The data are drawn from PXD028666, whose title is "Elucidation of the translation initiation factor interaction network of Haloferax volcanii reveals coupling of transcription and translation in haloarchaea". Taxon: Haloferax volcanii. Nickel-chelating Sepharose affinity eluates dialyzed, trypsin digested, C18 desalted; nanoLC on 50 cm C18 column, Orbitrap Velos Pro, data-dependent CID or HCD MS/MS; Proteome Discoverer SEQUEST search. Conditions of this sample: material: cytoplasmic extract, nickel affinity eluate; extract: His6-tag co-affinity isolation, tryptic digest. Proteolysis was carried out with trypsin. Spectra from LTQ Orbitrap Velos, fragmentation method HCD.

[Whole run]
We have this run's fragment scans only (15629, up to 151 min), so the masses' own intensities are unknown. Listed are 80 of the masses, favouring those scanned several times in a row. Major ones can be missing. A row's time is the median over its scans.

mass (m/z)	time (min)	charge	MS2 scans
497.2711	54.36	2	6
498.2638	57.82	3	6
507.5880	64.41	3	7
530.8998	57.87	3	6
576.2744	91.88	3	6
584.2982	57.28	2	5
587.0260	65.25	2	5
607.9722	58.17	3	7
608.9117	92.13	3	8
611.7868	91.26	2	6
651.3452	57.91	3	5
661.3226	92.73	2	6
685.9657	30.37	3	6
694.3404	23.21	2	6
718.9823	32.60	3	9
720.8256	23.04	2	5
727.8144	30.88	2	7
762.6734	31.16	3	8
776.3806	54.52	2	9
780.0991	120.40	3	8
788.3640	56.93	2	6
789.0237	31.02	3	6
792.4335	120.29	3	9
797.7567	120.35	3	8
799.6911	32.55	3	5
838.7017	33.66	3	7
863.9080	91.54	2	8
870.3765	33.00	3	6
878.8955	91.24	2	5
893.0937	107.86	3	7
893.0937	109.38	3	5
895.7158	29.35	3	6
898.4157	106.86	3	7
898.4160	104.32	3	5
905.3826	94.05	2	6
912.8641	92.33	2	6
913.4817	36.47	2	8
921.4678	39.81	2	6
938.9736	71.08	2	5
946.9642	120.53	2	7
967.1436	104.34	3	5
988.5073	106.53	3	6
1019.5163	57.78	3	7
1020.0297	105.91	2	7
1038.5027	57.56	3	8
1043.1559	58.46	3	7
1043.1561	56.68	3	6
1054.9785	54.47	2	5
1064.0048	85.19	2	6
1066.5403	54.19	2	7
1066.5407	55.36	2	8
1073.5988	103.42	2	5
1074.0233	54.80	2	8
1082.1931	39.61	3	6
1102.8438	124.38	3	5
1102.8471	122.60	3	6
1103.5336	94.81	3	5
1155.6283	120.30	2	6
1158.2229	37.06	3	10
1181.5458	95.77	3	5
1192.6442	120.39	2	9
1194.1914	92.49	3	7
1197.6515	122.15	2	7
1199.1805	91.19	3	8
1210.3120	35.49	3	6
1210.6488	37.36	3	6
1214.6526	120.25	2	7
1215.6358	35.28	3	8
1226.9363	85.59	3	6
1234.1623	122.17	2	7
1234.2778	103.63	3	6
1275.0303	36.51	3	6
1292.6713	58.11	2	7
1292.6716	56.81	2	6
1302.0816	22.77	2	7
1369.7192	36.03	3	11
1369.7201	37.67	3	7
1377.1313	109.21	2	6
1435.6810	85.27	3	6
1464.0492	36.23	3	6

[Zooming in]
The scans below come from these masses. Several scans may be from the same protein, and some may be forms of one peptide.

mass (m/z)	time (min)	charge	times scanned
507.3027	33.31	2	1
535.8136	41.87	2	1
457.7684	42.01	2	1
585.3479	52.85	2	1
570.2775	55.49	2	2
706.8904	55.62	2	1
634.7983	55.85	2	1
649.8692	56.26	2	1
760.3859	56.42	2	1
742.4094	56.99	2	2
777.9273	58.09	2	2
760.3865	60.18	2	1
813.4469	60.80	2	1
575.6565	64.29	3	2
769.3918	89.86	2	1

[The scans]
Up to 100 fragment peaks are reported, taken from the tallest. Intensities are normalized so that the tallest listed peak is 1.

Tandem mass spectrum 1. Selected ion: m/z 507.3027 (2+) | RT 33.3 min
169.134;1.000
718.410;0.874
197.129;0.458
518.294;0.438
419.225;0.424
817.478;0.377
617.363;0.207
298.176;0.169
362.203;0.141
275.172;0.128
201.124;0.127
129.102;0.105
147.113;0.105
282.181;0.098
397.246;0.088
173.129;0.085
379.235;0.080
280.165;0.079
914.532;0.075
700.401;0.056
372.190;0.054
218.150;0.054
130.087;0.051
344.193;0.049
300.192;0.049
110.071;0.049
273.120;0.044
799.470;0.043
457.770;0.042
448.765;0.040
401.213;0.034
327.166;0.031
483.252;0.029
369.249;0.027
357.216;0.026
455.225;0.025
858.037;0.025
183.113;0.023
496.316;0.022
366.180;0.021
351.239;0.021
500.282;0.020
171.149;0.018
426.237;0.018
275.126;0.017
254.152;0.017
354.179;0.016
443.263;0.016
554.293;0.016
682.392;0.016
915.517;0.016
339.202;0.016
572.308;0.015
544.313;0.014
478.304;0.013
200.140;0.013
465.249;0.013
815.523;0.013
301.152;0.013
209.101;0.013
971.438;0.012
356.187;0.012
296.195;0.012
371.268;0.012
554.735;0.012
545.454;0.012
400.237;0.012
Sequence: VPVTVVGSGAK
Assignment confidence: firm, 99%
Protein: Translation initiation factor eIF-2B (FQA18_04565, A0A6C0UW22)
Peaks accounted for: 129.102 is y1-H2O; 130.087 is y1-NH3; 147.113 is y1; 169.134 is a2; 197.129 is b2; 200.140 is y2-H2O; 201.124 is y2-NH3; 218.150 is y2; 273.120 is internal-GSGA; 275.172 is y3; 280.165 is internal-PVT-H2O; 282.181 is internal-VTV-H2O; 296.195 is b3; 298.176 is internal-PVT; 300.192 is internal-VTV; 301.152 is internal-VGSG; 344.193 is y4-H2O; 357.216 is internal-TVVG; 362.203 is y4; 369.249 is a4; 379.235 is b4-H2O; 397.246 is b4; 400.237 is y9-H2O++; 401.213 is y5-H2O; 419.225 is y5; 448.765 is y10-H2O++; 457.770 is y10++; 478.304 is b5-H2O; 496.316 is b5; 500.282 is y6-H2O; 518.294 is y6; 617.363 is y7; 700.401 is y8-H2O; 718.410 is y8; 799.470 is y9-H2O; 817.478 is y9; 914.532 is y10

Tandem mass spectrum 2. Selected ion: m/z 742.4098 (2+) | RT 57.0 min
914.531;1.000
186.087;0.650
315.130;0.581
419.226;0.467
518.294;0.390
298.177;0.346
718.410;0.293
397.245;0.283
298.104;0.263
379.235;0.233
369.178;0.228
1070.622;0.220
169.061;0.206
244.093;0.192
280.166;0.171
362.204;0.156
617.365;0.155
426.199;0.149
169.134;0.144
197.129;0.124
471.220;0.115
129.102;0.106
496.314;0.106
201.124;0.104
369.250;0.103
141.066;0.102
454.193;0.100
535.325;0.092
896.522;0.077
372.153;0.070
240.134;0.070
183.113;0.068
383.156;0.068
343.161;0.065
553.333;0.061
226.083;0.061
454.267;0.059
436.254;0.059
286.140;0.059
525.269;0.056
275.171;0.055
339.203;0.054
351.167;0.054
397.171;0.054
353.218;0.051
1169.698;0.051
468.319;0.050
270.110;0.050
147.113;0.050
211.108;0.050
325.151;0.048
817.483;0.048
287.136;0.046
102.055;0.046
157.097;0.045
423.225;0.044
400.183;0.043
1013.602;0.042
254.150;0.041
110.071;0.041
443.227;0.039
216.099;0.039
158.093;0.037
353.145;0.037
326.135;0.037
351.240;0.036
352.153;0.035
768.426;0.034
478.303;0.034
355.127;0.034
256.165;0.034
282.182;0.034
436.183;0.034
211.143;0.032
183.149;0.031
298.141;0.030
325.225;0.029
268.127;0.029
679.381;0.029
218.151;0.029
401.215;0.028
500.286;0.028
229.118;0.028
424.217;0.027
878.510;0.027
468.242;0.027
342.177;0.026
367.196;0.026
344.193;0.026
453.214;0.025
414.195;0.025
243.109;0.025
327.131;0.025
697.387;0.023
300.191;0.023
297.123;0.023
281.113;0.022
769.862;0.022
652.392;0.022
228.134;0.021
Compared with scan 1, the neutral mass is about 470.21 Da heavier. The peaks in common include that scan's y3, y4, y5, y6, y7, y8, y9 and y10.
Sequence: ANEVGVPVTVVGSGAK
Assignment confidence: firm, 99%
Protein: Translation initiation factor eIF-2B (FQA18_04565, A0A6C0UW22)
Peaks accounted for: 102.055 is immonium E; 129.102 is y1-H2O; 147.113 is y1; 157.097 is internal-VG; 158.093 is a2; 169.061 is b2-NH3; 169.134 is internal-VP-CO; 186.087 is b2; 197.129 is internal-VP; 201.124 is y2-NH3; 211.108 is internal-EV-H2O; 216.099 is internal-SGA; 218.151 is y2; 226.083 is internal-NE-H2O; 229.118 is internal-EV; 244.093 is internal-NE; 254.150 is internal-GVP; 256.165 is internal-VGV; 268.127 is internal-EVG-H2O; 275.171 is y3; 280.166 is internal-PVT-H2O; 282.182 is internal-VTV-H2O; 286.140 is internal-EVG; 287.136 is a3; 297.123 is b3-H2O; 298.104 is b3-NH3; 298.177 is internal-PVT; 300.191 is internal-VTV; 315.130 is b3; 325.151 is internal-NEV-H2O; 343.161 is internal-NEV; 344.193 is y4-H2O; 353.218 is internal-VGVP; 362.204 is y4; 397.171 is b4-NH3; 397.245 is internal-VPVT; 400.183 is internal-NEVG; 401.215 is y5-H2O; 414.195 is b4; 419.226 is y5; 443.227 is a5; 453.214 is b5-H2O; 454.193 is b5-NH3; 471.220 is b5; 496.314 is internal-PVTVV; 500.286 is y6-H2O; 518.294 is y6; 553.333 is internal-PVTVVG; 617.365 is y7; 718.410 is y8; 817.483 is y9; 896.522 is y10-H2O; 914.531 is y10; 1013.602 is y11; 1070.622 is y12; 1169.698 is y13

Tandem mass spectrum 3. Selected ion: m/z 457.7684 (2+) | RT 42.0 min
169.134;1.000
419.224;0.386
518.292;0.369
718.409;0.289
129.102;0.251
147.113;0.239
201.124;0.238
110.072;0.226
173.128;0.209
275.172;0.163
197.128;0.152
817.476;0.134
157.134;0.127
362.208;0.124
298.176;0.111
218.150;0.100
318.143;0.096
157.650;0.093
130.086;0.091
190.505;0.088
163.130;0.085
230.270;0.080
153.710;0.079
Relative to scan 1, this peptide measures about 99.07 Da lighter. Shared peaks include that scan's y1, y2, y3, y5, y6, y8 and y9. Shifted by that mass: scan 1's b3 to 197.128 (b2 here), b4 to 298.176 (b3 here).
Sequence: PVTVVGSGAK
Assignment confidence: firm, 99%
Protein: Translation initiation factor eIF-2B (FQA18_04565, A0A6C0UW22)
Peaks accounted for: 129.102 is y1-H2O; 130.086 is y1-NH3; 147.113 is y1; 169.134 is a2; 197.128 is b2; 201.124 is y2-NH3; 218.150 is y2; 275.172 is y3; 298.176 is b3; 419.224 is y5; 518.292 is y6; 718.409 is y8; 817.476 is y9

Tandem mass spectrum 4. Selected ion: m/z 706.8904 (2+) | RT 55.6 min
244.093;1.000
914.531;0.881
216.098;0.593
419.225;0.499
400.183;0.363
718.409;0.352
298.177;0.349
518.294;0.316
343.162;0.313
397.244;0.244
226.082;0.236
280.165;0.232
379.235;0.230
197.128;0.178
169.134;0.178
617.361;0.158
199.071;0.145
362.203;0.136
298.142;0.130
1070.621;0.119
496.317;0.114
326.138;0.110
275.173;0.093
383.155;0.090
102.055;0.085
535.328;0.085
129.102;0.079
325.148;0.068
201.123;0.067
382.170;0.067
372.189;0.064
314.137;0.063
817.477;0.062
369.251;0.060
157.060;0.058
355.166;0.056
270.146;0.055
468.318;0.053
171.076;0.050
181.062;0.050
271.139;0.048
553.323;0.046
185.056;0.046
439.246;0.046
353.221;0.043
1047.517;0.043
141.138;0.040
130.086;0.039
Compared with scan 2, this peptide measures about 71.04 Da lighter. Recurring here: scan 2's y4, y5, y6, y7, y8, y9, y10 and y12. Moved by the same mass: that scan's b3 to 244.093 (b2 here), b4 to 343.162 (b3 here), b5 to 400.183 (b4 here).
Sequence: NEVGVPVTVVGSGAK
Assignment confidence: firm, 99%
Protein: Translation initiation factor eIF-2B (FQA18_04565, A0A6C0UW22)
Peaks accounted for: 102.055 is immonium E; 129.102 is y1-H2O; 130.086 is y1-NH3; 169.134 is internal-VP-CO; 197.128 is internal-VP; 201.123 is y2-NH3; 216.098 is a2; 226.082 is b2-H2O; 244.093 is b2; 275.173 is y3; 280.165 is internal-PVT-H2O; 298.177 is internal-PVT; 325.148 is b3-H2O; 326.138 is b3-NH3; 343.162 is b3; 353.221 is internal-VGVP; 362.203 is y4; 372.189 is a4; 382.170 is b4-H2O; 383.155 is b4-NH3; 397.244 is internal-VPVT; 400.183 is b4; 419.225 is y5; 496.317 is internal-PVTVV; 518.294 is y6; 617.361 is y7; 718.409 is y8; 817.477 is y9; 914.531 is y10; 1070.621 is y12

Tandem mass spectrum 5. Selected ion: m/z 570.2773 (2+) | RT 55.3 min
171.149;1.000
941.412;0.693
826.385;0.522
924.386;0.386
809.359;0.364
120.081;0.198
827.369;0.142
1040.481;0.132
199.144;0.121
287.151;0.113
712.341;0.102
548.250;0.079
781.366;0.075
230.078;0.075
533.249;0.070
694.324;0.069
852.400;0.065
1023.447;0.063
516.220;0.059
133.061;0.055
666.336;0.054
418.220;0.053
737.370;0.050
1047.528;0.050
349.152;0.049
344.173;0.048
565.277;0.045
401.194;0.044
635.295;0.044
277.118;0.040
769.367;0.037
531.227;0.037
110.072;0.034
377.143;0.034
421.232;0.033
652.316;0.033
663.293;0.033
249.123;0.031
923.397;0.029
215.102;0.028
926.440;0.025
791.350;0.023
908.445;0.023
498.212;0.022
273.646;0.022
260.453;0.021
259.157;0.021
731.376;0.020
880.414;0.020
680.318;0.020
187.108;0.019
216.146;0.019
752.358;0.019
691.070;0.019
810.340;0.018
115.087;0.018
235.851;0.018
Sequence: VVDGGFRFEN
Assignment confidence: firm, 99%
Protein: Translation initiation factor eIF-2B (FQA18_04565, A0A6C0UW22)
Peaks accounted for: 120.081 is immonium F; 133.061 is y1; 171.149 is a2; 187.108 is internal-VD-CO; 199.144 is b2; 215.102 is internal-VD; 230.078 is internal-DGG; 249.123 is internal-FE-CO; 277.118 is internal-FE; 377.143 is internal-DGGF; 418.220 is internal-GGFR; 548.250 is y4-NH3; 565.277 is y4; 712.341 is y5; 769.367 is y6; 809.359 is y7-NH3; 826.385 is y7; 923.397 is y8-H2O; 924.386 is y8-NH3; 941.412 is y8; 1023.447 is y9-NH3; 1040.481 is y9

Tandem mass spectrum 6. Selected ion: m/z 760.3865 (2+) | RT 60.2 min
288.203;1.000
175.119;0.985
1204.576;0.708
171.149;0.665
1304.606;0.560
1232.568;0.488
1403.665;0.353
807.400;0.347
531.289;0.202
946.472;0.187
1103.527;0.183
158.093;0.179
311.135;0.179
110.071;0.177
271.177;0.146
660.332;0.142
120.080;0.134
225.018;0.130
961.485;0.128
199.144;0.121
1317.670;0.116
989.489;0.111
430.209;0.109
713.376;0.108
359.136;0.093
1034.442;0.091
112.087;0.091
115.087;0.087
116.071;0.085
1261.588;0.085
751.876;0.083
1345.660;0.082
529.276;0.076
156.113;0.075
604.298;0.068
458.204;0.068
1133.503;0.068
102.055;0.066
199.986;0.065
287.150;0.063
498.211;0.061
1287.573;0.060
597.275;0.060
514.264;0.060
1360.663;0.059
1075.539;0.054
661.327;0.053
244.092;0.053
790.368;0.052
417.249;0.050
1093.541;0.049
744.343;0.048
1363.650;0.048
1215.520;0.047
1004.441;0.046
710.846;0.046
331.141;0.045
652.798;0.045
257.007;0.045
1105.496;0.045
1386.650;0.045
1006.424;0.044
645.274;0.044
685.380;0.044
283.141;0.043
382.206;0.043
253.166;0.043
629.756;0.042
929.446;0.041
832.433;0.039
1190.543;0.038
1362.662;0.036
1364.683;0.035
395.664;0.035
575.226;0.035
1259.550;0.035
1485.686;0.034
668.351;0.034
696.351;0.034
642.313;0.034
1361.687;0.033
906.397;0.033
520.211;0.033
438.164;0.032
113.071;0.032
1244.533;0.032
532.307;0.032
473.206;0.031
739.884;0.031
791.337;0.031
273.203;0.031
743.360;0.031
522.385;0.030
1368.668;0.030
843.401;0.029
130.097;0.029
Sequence: VVD(-h2o)GGFRFENEIR
Assignment confidence: good, 90%
Protein: Translation initiation factor eIF-2B (FQA18_04565, A0A6C0UW22)
Peaks accounted for: 102.055 is immonium E; 112.087 is immonium R-NH3; 120.080 is immonium F; 158.093 is y1-NH3; 171.149 is a2; 175.119 is y1; 199.144 is b2; 244.092 is internal-EN; 271.177 is y2-NH3; 288.203 is y2; 311.135 is internal-VD(-h2o)GG; 359.136 is internal-D(-h2o)GGF; 417.249 is y3; 514.264 is y4-NH3; 531.289 is y4; 604.298 is y10-NH3++; 642.313 is y5-H2O; 652.798 is y11-NH3++; 660.332 is y5; 661.327 is y11++; 685.380 is a7; 696.351 is b7-NH3; 710.846 is y12++; 713.376 is b7; 751.876 is precursor-NH3++; 790.368 is y6-NH3; 807.400 is y6; 946.472 is y7-NH3; 961.485 is a9; 989.489 is b9; 1075.539 is a10; 1093.541 is y8-NH3; 1103.527 is b10; 1204.576 is a11; 1232.568 is b11; 1304.606 is y11-NH3; 1345.660 is b12; 1403.665 is y12-NH3

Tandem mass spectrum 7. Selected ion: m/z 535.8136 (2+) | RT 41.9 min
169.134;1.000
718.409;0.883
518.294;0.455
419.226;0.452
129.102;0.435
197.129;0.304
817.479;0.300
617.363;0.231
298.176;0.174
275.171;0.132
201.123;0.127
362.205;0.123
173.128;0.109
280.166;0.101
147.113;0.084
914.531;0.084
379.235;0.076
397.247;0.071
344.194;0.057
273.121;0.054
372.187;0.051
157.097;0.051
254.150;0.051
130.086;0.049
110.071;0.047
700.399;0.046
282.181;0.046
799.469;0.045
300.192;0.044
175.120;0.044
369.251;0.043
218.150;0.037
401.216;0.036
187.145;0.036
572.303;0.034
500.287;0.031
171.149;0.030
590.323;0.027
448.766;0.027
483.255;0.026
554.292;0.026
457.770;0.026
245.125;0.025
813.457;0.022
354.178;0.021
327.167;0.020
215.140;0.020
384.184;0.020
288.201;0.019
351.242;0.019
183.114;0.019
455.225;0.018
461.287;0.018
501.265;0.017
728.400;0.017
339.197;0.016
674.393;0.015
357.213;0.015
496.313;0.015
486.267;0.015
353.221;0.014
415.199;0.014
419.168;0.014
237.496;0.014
Relative to scan 1, the neutral mass is about 57.02 Da heavier. The peaks in common include that scan's y4, y5, y6, y7, y8, y9, y10 and y10++. Shifted by that mass: scan 1's b2 to 254.150 (b3 here), b3 to 353.221 (b4 here).
Sequence: GVPVTVVGSGAK
Assignment confidence: firm, 99%
Protein: Translation initiation factor eIF-2B (FQA18_04565, A0A6C0UW22)
Peaks accounted for: 129.102 is a2; 130.086 is y1-NH3; 147.113 is y1; 157.097 is b2; 169.134 is internal-VP-CO; 197.129 is internal-VP; 201.123 is y2-NH3; 218.150 is y2; 254.150 is b3; 273.121 is internal-GSGA; 275.171 is y3; 280.166 is internal-PVT-H2O; 282.181 is internal-VTV-H2O; 298.176 is internal-PVT; 300.192 is internal-VTV; 344.194 is y4-H2O; 353.221 is b4; 357.213 is internal-TVVG; 362.205 is y4; 397.247 is internal-VPVT; 401.216 is y5-H2O; 419.226 is y5; 448.766 is y10-H2O++; 457.770 is y10++; 496.313 is internal-PVTVV; 500.287 is y6-H2O; 501.265 is y6-NH3; 518.294 is y6; 617.363 is y7; 700.399 is y8-H2O; 718.409 is y8; 799.469 is y9-H2O; 817.479 is y9; 914.531 is y10

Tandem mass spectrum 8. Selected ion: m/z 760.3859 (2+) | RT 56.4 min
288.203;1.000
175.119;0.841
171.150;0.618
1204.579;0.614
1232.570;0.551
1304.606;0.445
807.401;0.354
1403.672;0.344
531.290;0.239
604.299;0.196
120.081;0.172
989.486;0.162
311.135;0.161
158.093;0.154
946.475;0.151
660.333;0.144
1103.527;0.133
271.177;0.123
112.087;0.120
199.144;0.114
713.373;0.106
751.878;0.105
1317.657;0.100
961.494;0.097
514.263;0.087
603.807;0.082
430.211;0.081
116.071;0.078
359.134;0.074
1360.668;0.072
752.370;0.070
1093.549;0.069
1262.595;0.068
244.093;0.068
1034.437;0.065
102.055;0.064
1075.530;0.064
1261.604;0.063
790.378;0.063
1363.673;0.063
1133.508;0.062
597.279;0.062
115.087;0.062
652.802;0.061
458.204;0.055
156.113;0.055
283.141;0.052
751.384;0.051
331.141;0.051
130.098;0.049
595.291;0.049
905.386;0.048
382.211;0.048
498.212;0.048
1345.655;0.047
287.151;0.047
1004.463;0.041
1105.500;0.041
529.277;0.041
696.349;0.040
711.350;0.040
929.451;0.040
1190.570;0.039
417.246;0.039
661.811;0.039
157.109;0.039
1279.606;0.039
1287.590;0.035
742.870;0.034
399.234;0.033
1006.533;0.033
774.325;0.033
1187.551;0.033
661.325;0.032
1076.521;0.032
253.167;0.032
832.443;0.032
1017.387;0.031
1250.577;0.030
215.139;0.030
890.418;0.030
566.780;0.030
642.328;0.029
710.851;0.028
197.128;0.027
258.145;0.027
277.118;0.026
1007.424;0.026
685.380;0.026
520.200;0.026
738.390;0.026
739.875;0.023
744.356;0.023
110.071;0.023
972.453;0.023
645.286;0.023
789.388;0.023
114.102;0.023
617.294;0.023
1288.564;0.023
The same precursor as scan 6, but 4 min earlier. The peaks in common include scan 6's y1, y2, y3, y4, y5, y6, y11++ and y12++.
Sequence: VVD(-h2o)GGFRFENEIR
Assignment confidence: fair, 65%
Protein: Translation initiation factor eIF-2B (FQA18_04565, A0A6C0UW22), if the peptide is right
Peaks accounted for: 102.055 is immonium E; 112.087 is immonium R-NH3; 120.081 is immonium F; 157.109 is y1-H2O; 158.093 is y1-NH3; 171.150 is a2; 175.119 is y1; 199.144 is b2; 244.093 is internal-EN; 271.177 is y2-NH3; 277.118 is internal-FE; 288.203 is y2; 311.135 is internal-VD(-h2o)GG; 359.134 is internal-D(-h2o)GGF; 399.234 is y3-H2O; 417.246 is y3; 514.263 is y4-NH3; 520.200 is internal-FENE; 531.290 is y4; 603.807 is y10-H2O++; 604.299 is y10-NH3++; 642.328 is y5-H2O; 652.802 is y11-NH3++; 660.333 is y5; 661.325 is y11++; 685.380 is a7; 696.349 is b7-NH3; 710.851 is y12++; 711.350 is y12++ isotope; 713.373 is b7; 751.384 is precursor-H2O++; 751.878 is precursor-NH3++; 789.388 is y6-H2O; 790.378 is y6-NH3; 807.401 is y6; 946.475 is y7-NH3; 961.494 is a9; 972.453 is b9-NH3; 989.486 is b9; 1075.530 is a10; 1093.549 is y8-NH3; 1103.527 is b10; 1204.579 is a11; 1232.570 is b11; 1304.606 is y11-NH3; 1317.657 is a12; 1345.655 is b12; 1403.672 is y12-NH3

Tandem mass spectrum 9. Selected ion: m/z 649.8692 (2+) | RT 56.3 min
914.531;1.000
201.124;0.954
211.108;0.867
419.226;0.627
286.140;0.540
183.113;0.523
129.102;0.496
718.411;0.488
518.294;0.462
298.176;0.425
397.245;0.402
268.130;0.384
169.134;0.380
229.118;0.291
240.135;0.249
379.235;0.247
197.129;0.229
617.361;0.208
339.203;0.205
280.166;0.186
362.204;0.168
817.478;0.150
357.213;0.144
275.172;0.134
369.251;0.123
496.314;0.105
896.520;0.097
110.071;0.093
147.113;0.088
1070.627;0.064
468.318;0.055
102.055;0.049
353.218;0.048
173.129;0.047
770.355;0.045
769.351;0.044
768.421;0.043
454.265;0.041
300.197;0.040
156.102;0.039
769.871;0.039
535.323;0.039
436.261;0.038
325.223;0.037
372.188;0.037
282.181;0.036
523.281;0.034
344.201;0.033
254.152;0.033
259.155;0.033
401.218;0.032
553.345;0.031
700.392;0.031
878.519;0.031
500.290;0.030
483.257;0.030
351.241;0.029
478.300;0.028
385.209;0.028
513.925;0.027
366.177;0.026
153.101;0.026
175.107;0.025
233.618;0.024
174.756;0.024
Against scan 4, the neutral mass is about 114.04 Da lighter. Recurring here: that scan's y4, y5, y6, y7, y8, y9, y10 and y12. Moved by the same mass: that scan's b3 to 229.118 (b2 here), b4 to 286.140 (b3 here).
Sequence: EVGVPVTVVGSGAK
Assignment confidence: firm, 99%
Protein: Translation initiation factor eIF-2B (FQA18_04565, A0A6C0UW22)
Peaks accounted for: 102.055 is a1; 129.102 is y1-H2O; 147.113 is y1; 169.134 is internal-VP-CO; 197.129 is internal-VP; 201.124 is a2; 211.108 is b2-H2O; 229.118 is b2; 254.152 is internal-GVP; 268.130 is b3-H2O; 275.172 is y3; 280.166 is internal-PVT-H2O; 286.140 is b3; 298.176 is internal-PVT; 353.218 is internal-VGVP; 357.213 is a4; 362.204 is y4; 385.209 is b4; 397.245 is internal-VPVT; 401.218 is y5-H2O; 419.226 is y5; 496.314 is internal-PVTVV; 518.294 is y6; 617.361 is y7; 718.411 is y8; 817.478 is y9; 896.520 is y10-H2O; 914.531 is y10; 1070.627 is y12

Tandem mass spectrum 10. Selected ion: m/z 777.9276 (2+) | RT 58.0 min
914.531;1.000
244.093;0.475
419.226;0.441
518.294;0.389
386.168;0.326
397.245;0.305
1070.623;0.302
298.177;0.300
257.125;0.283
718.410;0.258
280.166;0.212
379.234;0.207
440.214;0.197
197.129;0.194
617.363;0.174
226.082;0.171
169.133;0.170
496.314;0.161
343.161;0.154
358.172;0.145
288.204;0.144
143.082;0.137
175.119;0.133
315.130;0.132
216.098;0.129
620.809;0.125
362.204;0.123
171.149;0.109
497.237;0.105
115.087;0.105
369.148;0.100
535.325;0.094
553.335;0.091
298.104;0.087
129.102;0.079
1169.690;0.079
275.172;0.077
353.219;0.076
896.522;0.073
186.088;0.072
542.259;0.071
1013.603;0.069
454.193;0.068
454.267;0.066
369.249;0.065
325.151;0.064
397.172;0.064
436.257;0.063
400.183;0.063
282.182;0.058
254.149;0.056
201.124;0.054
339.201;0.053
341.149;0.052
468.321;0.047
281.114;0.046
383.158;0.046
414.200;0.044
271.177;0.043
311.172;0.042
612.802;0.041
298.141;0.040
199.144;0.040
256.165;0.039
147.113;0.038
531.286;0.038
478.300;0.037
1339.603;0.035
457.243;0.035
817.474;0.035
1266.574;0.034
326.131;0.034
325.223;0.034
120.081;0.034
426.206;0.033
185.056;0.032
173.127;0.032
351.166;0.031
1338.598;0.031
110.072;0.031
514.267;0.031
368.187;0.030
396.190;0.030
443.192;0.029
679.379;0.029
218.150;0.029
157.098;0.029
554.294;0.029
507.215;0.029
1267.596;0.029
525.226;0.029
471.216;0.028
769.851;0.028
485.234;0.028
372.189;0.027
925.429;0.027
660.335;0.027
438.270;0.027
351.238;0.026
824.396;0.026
Against scan 2, the neutral mass is about 71.04 Da heavier. Shared peaks include scan 2's y6, y7, y8, y9, y10, y11, y12 and y13. Shifted by that mass: scan 2's b2 to 257.125 (b3 here), b3 to 386.168 (b4 here), b4 to 485.234 (b5 here), b5 to 542.259 (b6 here).
Sequence: AANEVGVPVTVVGSGAK
Assignment confidence: firm, 99%
Protein: Translation initiation factor eIF-2B (FQA18_04565, A0A6C0UW22)
Peaks accounted for: 115.087 is a2; 129.102 is y1-H2O; 143.082 is b2; 147.113 is y1; 201.124 is y2-NH3; 216.098 is internal-SGA; 218.150 is y2; 254.149 is internal-GVP; 256.165 is internal-VGV; 257.125 is b3; 275.172 is y3; 280.166 is internal-PVT-H2O; 298.177 is internal-PVT; 315.130 is internal-ANE; 325.151 is internal-NEV-H2O; 343.161 is internal-NEV; 353.219 is internal-VGVP; 358.172 is a4; 362.204 is y4; 386.168 is b4; 397.245 is internal-VPVT; 400.183 is internal-NEVG; 414.200 is internal-ANEV; 419.226 is y5; 457.243 is a5; 485.234 is b5; 496.314 is internal-PVTVV; 514.267 is a6; 518.294 is y6; 525.226 is b6-NH3; 542.259 is b6; 553.335 is internal-PVTVVG; 617.363 is y7; 718.410 is y8; 817.474 is y9; 896.522 is y10-H2O; 914.531 is y10; 1013.603 is y11; 1070.623 is y12; 1169.690 is y13

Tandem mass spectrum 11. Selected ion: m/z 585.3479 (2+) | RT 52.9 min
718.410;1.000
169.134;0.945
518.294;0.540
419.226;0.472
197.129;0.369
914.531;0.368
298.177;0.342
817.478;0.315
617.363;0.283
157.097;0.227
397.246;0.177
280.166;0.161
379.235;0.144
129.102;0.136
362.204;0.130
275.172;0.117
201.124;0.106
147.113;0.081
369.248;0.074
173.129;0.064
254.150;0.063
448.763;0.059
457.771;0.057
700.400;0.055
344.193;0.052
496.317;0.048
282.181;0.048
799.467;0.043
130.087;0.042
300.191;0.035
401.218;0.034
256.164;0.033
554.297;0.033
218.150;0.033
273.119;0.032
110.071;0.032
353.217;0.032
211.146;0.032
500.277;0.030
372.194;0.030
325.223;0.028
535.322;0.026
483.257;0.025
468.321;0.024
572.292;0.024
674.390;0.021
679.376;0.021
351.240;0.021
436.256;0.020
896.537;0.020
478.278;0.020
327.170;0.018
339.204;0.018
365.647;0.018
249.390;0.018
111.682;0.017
Relative to scan 7, the neutral mass is about 99.07 Da heavier. Shared peaks include scan 7's y4, y5, y6, y7, y8, y9, y10 and y10++. Moved by the same mass: scan 7's b2 to 256.164 (b3 here), b3 to 353.217 (b4 here).
Sequence: VGVPVTVVGSGAK
Assignment confidence: firm, 99%
Protein: Translation initiation factor eIF-2B (FQA18_04565, A0A6C0UW22)
Peaks accounted for: 129.102 is a2; 130.087 is y1-NH3; 147.113 is y1; 157.097 is b2; 169.134 is internal-VP-CO; 197.129 is internal-VP; 201.124 is y2-NH3; 218.150 is y2; 254.150 is internal-GVP; 256.164 is b3; 273.119 is internal-GSGA; 275.172 is y3; 280.166 is internal-PVT-H2O; 282.181 is internal-VTV-H2O; 298.177 is internal-PVT; 300.191 is internal-VTV; 325.223 is a4; 344.193 is y4-H2O; 353.217 is b4; 362.204 is y4; 397.246 is internal-VPVT; 401.218 is y5-H2O; 419.226 is y5; 448.763 is y10-H2O++; 457.771 is y10++; 518.294 is y6; 535.322 is b6-H2O; 617.363 is y7; 700.400 is y8-H2O; 718.410 is y8; 799.467 is y9-H2O; 817.478 is y9; 914.531 is y10

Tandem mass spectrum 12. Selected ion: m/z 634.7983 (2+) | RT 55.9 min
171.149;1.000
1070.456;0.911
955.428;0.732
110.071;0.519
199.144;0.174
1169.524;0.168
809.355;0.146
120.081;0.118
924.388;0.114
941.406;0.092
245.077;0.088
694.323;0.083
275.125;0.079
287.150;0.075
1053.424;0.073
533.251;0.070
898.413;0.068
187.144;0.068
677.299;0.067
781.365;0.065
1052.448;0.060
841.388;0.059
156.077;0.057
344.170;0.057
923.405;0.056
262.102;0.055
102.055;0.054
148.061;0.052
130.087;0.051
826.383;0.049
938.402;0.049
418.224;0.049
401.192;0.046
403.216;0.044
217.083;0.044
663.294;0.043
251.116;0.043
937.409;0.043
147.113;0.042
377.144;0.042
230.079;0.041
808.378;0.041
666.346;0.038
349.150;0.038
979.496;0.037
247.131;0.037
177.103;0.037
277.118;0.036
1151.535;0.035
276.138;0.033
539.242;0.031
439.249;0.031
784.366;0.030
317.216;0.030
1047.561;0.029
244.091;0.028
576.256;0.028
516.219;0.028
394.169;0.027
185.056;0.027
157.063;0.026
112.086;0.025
Against scan 5, this peptide measures about 129.04 Da heavier. Shared peaks include scan 5's b2. Shifted by that mass: scan 5's y1 to 262.102 (y2 here), y4 to 694.323 (y5 here), y5 to 841.388 (y6 here), y6 to 898.413 (y7 here), y7 to 955.428 (y8 here).
Sequence: VVDGGFRFENE
Assignment confidence: firm, 99%
Protein: Translation initiation factor eIF-2B (FQA18_04565, A0A6C0UW22)
Peaks accounted for: 102.055 is immonium E; 112.086 is immonium R-NH3; 120.081 is immonium F; 148.061 is y1; 171.149 is a2; 199.144 is b2; 230.079 is internal-DGG; 244.091 is y2-H2O; 245.077 is y2-NH3; 262.102 is y2; 277.118 is internal-FE; 377.144 is internal-DGGF; 418.224 is internal-GGFR; 576.256 is y10-H2O++; 677.299 is y5-NH3; 694.323 is y5; 841.388 is y6; 898.413 is y7; 937.409 is y8-H2O; 938.402 is y8-NH3; 955.428 is y8; 1052.448 is y9-H2O; 1053.424 is y9-NH3; 1070.456 is y9; 1169.524 is y10

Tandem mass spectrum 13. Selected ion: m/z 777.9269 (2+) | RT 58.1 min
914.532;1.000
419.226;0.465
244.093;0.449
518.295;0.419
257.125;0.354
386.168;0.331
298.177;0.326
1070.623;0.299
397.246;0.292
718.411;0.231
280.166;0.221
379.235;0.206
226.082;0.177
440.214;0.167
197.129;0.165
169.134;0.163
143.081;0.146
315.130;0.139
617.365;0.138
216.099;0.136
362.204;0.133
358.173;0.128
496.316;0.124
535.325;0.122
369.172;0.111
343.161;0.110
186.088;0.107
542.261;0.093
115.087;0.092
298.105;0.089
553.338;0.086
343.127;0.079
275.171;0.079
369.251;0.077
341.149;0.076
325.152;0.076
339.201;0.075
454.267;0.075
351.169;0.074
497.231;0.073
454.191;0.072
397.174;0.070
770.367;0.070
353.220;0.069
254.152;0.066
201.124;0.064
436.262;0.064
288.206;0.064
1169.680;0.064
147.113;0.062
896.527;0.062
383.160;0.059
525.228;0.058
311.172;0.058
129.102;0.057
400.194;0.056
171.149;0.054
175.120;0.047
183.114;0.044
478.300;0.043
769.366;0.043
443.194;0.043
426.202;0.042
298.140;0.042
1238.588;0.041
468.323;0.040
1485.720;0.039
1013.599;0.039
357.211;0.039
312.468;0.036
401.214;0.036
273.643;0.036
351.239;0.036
Same precursor as scan 10 and at about the same time. Shared peaks include scan 10's y4, y5, y6, y7, y8, y10, y11 and y12.
Sequence: AANEVGVPVTVVGSGAK
Assignment confidence: firm, 99%
Protein: Translation initiation factor eIF-2B (FQA18_04565, A0A6C0UW22)
Peaks accounted for: 115.087 is a2; 129.102 is y1-H2O; 143.081 is b2; 147.113 is y1; 169.134 is internal-VP-CO; 186.088 is internal-AN; 197.129 is internal-VP; 201.124 is y2-NH3; 216.099 is internal-SGA; 226.082 is internal-NE-H2O; 244.093 is internal-NE; 254.152 is internal-GVP; 257.125 is b3; 275.171 is y3; 280.166 is internal-PVT-H2O; 298.177 is internal-PVT; 315.130 is internal-ANE; 325.152 is internal-NEV-H2O; 343.161 is internal-NEV; 353.220 is internal-VGVP; 358.173 is a4; 362.204 is y4; 386.168 is b4; 397.246 is internal-VPVT; 401.214 is y5-H2O; 419.226 is y5; 496.316 is internal-PVTVV; 518.295 is y6; 525.228 is b6-NH3; 542.261 is b6; 553.338 is internal-PVTVVG; 617.365 is y7; 718.411 is y8; 896.527 is y10-H2O; 914.532 is y10; 1013.599 is y11; 1070.623 is y12

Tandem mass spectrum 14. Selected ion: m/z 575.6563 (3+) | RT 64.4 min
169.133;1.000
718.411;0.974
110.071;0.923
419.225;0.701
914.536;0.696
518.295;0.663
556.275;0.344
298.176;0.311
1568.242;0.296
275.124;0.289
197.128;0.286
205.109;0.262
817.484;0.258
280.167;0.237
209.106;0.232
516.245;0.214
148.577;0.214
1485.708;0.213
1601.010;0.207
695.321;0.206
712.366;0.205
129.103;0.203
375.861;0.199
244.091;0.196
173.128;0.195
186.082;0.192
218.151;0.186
Relative to scan 10, this peptide measures about 170.11 Da heavier. Shared peaks include that scan's y2, y5, y6, y8, y9 and y10. Shifted by that mass: that scan's b4 to 556.275 (b6 here), b6 to 712.366 (b8 here).
Sequence: VAAANEVGVPVTVVGSGAK
Assignment confidence: good, 90%
Protein: Translation initiation factor eIF-2B (FQA18_04565, A0A6C0UW22)
Peaks accounted for: 129.103 is y1-H2O; 169.133 is internal-VP-CO; 197.128 is internal-VP; 218.151 is y2; 280.167 is internal-PVT-H2O; 298.176 is internal-PVT; 419.225 is y5; 518.295 is y6; 556.275 is b6; 712.366 is b8; 718.411 is y8; 817.484 is y9; 914.536 is y10

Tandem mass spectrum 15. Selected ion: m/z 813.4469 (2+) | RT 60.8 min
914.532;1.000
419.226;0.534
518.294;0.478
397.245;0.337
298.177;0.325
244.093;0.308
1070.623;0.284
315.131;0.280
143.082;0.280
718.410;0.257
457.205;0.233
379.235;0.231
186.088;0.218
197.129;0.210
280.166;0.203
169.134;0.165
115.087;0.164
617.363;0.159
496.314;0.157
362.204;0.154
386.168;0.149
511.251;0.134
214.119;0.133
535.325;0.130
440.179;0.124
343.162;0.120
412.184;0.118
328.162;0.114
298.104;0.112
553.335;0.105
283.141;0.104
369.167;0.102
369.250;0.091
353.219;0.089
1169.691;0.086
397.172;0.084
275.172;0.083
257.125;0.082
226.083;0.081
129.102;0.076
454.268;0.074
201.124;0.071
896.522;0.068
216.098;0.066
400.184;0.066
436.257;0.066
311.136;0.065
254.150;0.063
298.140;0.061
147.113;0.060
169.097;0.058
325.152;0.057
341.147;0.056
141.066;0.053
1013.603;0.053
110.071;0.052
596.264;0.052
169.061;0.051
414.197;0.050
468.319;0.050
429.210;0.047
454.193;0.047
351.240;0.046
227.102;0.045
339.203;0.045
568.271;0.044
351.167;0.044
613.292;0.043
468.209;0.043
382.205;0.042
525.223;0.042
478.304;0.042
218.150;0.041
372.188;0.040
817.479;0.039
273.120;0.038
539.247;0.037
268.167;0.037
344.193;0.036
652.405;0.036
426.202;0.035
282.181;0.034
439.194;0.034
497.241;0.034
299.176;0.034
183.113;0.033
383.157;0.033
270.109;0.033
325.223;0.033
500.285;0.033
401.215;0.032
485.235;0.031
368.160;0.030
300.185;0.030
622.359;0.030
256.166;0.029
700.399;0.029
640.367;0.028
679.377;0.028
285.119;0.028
Compared with scan 10, the neutral mass is about 71.04 Da heavier. The peaks in common include that scan's y6, y7, y8, y9, y10, y11, y12 and y13. Moved by the same mass: scan 10's b3 to 328.162 (b4 here), b4 to 457.205 (b5 here), b6 to 613.292 (b7 here).
Sequence: AAANEVGVPVTVVGSGAK
Assignment confidence: firm, 99%
Protein: Translation initiation factor eIF-2B (FQA18_04565, A0A6C0UW22)
Peaks accounted for: 115.087 is a2; 129.102 is y1-H2O; 143.082 is b2; 147.113 is y1; 169.134 is internal-VP-CO; 186.088 is internal-AN; 197.129 is internal-VP; 201.124 is y2-NH3; 214.119 is b3; 216.098 is internal-SGA; 218.150 is y2; 226.083 is internal-NE-H2O; 244.093 is internal-NE; 254.150 is internal-GVP; 256.166 is internal-VGV; 257.125 is internal-AAN; 273.120 is internal-GSGA; 275.172 is y3; 280.166 is internal-PVT-H2O; 298.177 is internal-PVT; 311.136 is b4-NH3; 315.131 is internal-ANE; 325.152 is internal-NEV-H2O; 328.162 is b4; 343.162 is internal-NEV; 344.193 is y4-H2O; 353.219 is internal-VGVP; 362.204 is y4; 386.168 is internal-AANE; 397.245 is internal-VPVT; 400.184 is internal-NEVG; 401.215 is y5-H2O; 414.197 is internal-ANEV; 419.226 is y5; 429.210 is a5; 439.194 is b5-H2O; 440.179 is b5-NH3; 457.205 is b5; 496.314 is internal-PVTVV; 500.285 is y6-H2O; 518.294 is y6; 539.247 is b6-NH3; 553.335 is internal-PVTVVG; 596.264 is b7-NH3; 613.292 is b7; 617.363 is y7; 700.399 is y8-H2O; 718.410 is y8; 817.479 is y9; 896.522 is y10-H2O; 914.532 is y10; 1013.603 is y11; 1070.623 is y12; 1169.691 is y13

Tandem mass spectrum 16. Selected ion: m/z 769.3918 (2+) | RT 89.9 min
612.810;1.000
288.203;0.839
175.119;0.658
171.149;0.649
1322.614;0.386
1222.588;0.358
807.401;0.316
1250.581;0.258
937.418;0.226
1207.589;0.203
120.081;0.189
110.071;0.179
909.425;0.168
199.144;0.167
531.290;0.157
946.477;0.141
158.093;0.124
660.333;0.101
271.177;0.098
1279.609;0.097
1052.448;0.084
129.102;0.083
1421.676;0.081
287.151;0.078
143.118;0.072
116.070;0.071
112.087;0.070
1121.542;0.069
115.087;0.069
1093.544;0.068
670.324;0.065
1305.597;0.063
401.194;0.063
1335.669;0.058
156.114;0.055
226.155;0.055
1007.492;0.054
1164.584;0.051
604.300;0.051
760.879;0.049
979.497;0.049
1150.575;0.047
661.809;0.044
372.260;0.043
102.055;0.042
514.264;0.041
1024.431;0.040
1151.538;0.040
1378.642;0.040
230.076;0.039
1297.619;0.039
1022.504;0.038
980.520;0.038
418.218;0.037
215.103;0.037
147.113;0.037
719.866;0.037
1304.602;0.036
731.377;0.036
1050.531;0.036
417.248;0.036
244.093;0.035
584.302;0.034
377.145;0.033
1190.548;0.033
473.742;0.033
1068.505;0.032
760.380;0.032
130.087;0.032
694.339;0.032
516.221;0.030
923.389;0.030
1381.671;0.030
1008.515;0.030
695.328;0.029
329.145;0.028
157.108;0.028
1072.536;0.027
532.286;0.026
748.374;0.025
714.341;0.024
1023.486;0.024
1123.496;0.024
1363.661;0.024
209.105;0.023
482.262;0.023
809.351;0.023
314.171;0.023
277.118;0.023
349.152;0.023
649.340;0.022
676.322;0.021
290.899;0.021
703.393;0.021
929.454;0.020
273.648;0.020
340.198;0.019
Relative to scan 6, this peptide measures about 18.01 Da heavier. Recurring here: that scan's b2, y1, y2, y3, y4, y5 and y6. Moved by the same mass: scan 6's b7 to 731.377, b9 to 1007.492, b10 to 1121.542, b11 to 1250.581, b12 to 1363.661.
Sequence: VVDGGFRFENEIR
Assignment confidence: firm, 99%
Protein: Translation initiation factor eIF-2B (FQA18_04565, A0A6C0UW22)
Peaks accounted for: 102.055 is immonium E; 112.087 is immonium R-NH3; 120.081 is immonium F; 157.108 is y1-H2O; 158.093 is y1-NH3; 171.149 is a2; 175.119 is y1; 199.144 is b2; 215.103 is internal-VD; 230.076 is internal-DGG; 244.093 is internal-EN; 271.177 is y2-NH3; 277.118 is internal-FE; 288.203 is y2; 314.171 is b3; 329.145 is internal-VDGG; 377.145 is internal-DGGF; 417.248 is y3; 418.218 is internal-GGFR; 473.742 is y7-NH3++; 514.264 is y4-NH3; 531.290 is y4; 584.302 is y9++; 604.300 is y10-NH3++; 612.810 is y10++; 660.333 is y5; 661.809 is y11-NH3++; 670.324 is y11++; 703.393 is a7; 719.866 is y12++; 731.377 is b7; 760.380 is precursor-H2O++; 760.879 is precursor-NH3++; 807.401 is y6; 946.477 is y7-NH3; 979.497 is a9; 1007.492 is b9; 1093.544 is y8-NH3; 1121.542 is b10; 1150.575 is y9-NH3; 1207.589 is y10-NH3; 1222.588 is a11; 1250.581 is b11; 1322.614 is y11-NH3; 1335.669 is a12; 1363.661 is b12; 1421.676 is y12-NH3

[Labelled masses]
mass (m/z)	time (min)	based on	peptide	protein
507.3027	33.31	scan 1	VPVTVVGSGAK	Translation initiation factor eIF-2B (A0A6C0UW22)
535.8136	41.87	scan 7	GVPVTVVGSGAK	Translation initiation factor eIF-2B (A0A6C0UW22)
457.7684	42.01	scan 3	PVTVVGSGAK	Translation initiation factor eIF-2B (A0A6C0UW22)
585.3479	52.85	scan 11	VGVPVTVVGSGAK	Translation initiation factor eIF-2B (A0A6C0UW22)
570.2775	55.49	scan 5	VVDGGFRFEN	Translation initiation factor eIF-2B (A0A6C0UW22)
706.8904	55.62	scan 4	NEVGVPVTVVGSGAK	Translation initiation factor eIF-2B (A0A6C0UW22)
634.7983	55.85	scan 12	VVDGGFRFENE	Translation initiation factor eIF-2B (A0A6C0UW22)
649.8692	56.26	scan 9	EVGVPVTVVGSGAK	Translation initiation factor eIF-2B (A0A6C0UW22)
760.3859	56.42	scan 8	VVD(-h2o)GGFRFENEIR (uncertain)	Translation initiation factor eIF-2B (A0A6C0UW22), if the peptide is right
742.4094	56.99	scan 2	ANEVGVPVTVVGSGAK	Translation initiation factor eIF-2B (A0A6C0UW22)
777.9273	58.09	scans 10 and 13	AANEVGVPVTVVGSGAK	Translation initiation factor eIF-2B (A0A6C0UW22)
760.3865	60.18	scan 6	VVD(-h2o)GGFRFENEIR	Translation initiation factor eIF-2B (A0A6C0UW22)
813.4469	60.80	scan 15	AAANEVGVPVTVVGSGAK	Translation initiation factor eIF-2B (A0A6C0UW22)
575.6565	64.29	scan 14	VAAANEVGVPVTVVGSGAK	Translation initiation factor eIF-2B (A0A6C0UW22)
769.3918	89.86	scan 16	VVDGGFRFENEIR	Translation initiation factor eIF-2B (A0A6C0UW22)

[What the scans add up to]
- Scans 1, 2, 3, 4, 5, 6, 7, 9, 10, 11, 12, 13, 14, 15 and 16: 13 peptides of Translation initiation factor eIF-2B (FQA18_04565, A0A6C0UW22). These scans cover residues 211-242 of its 282 residues. Scan 8 may belong here too.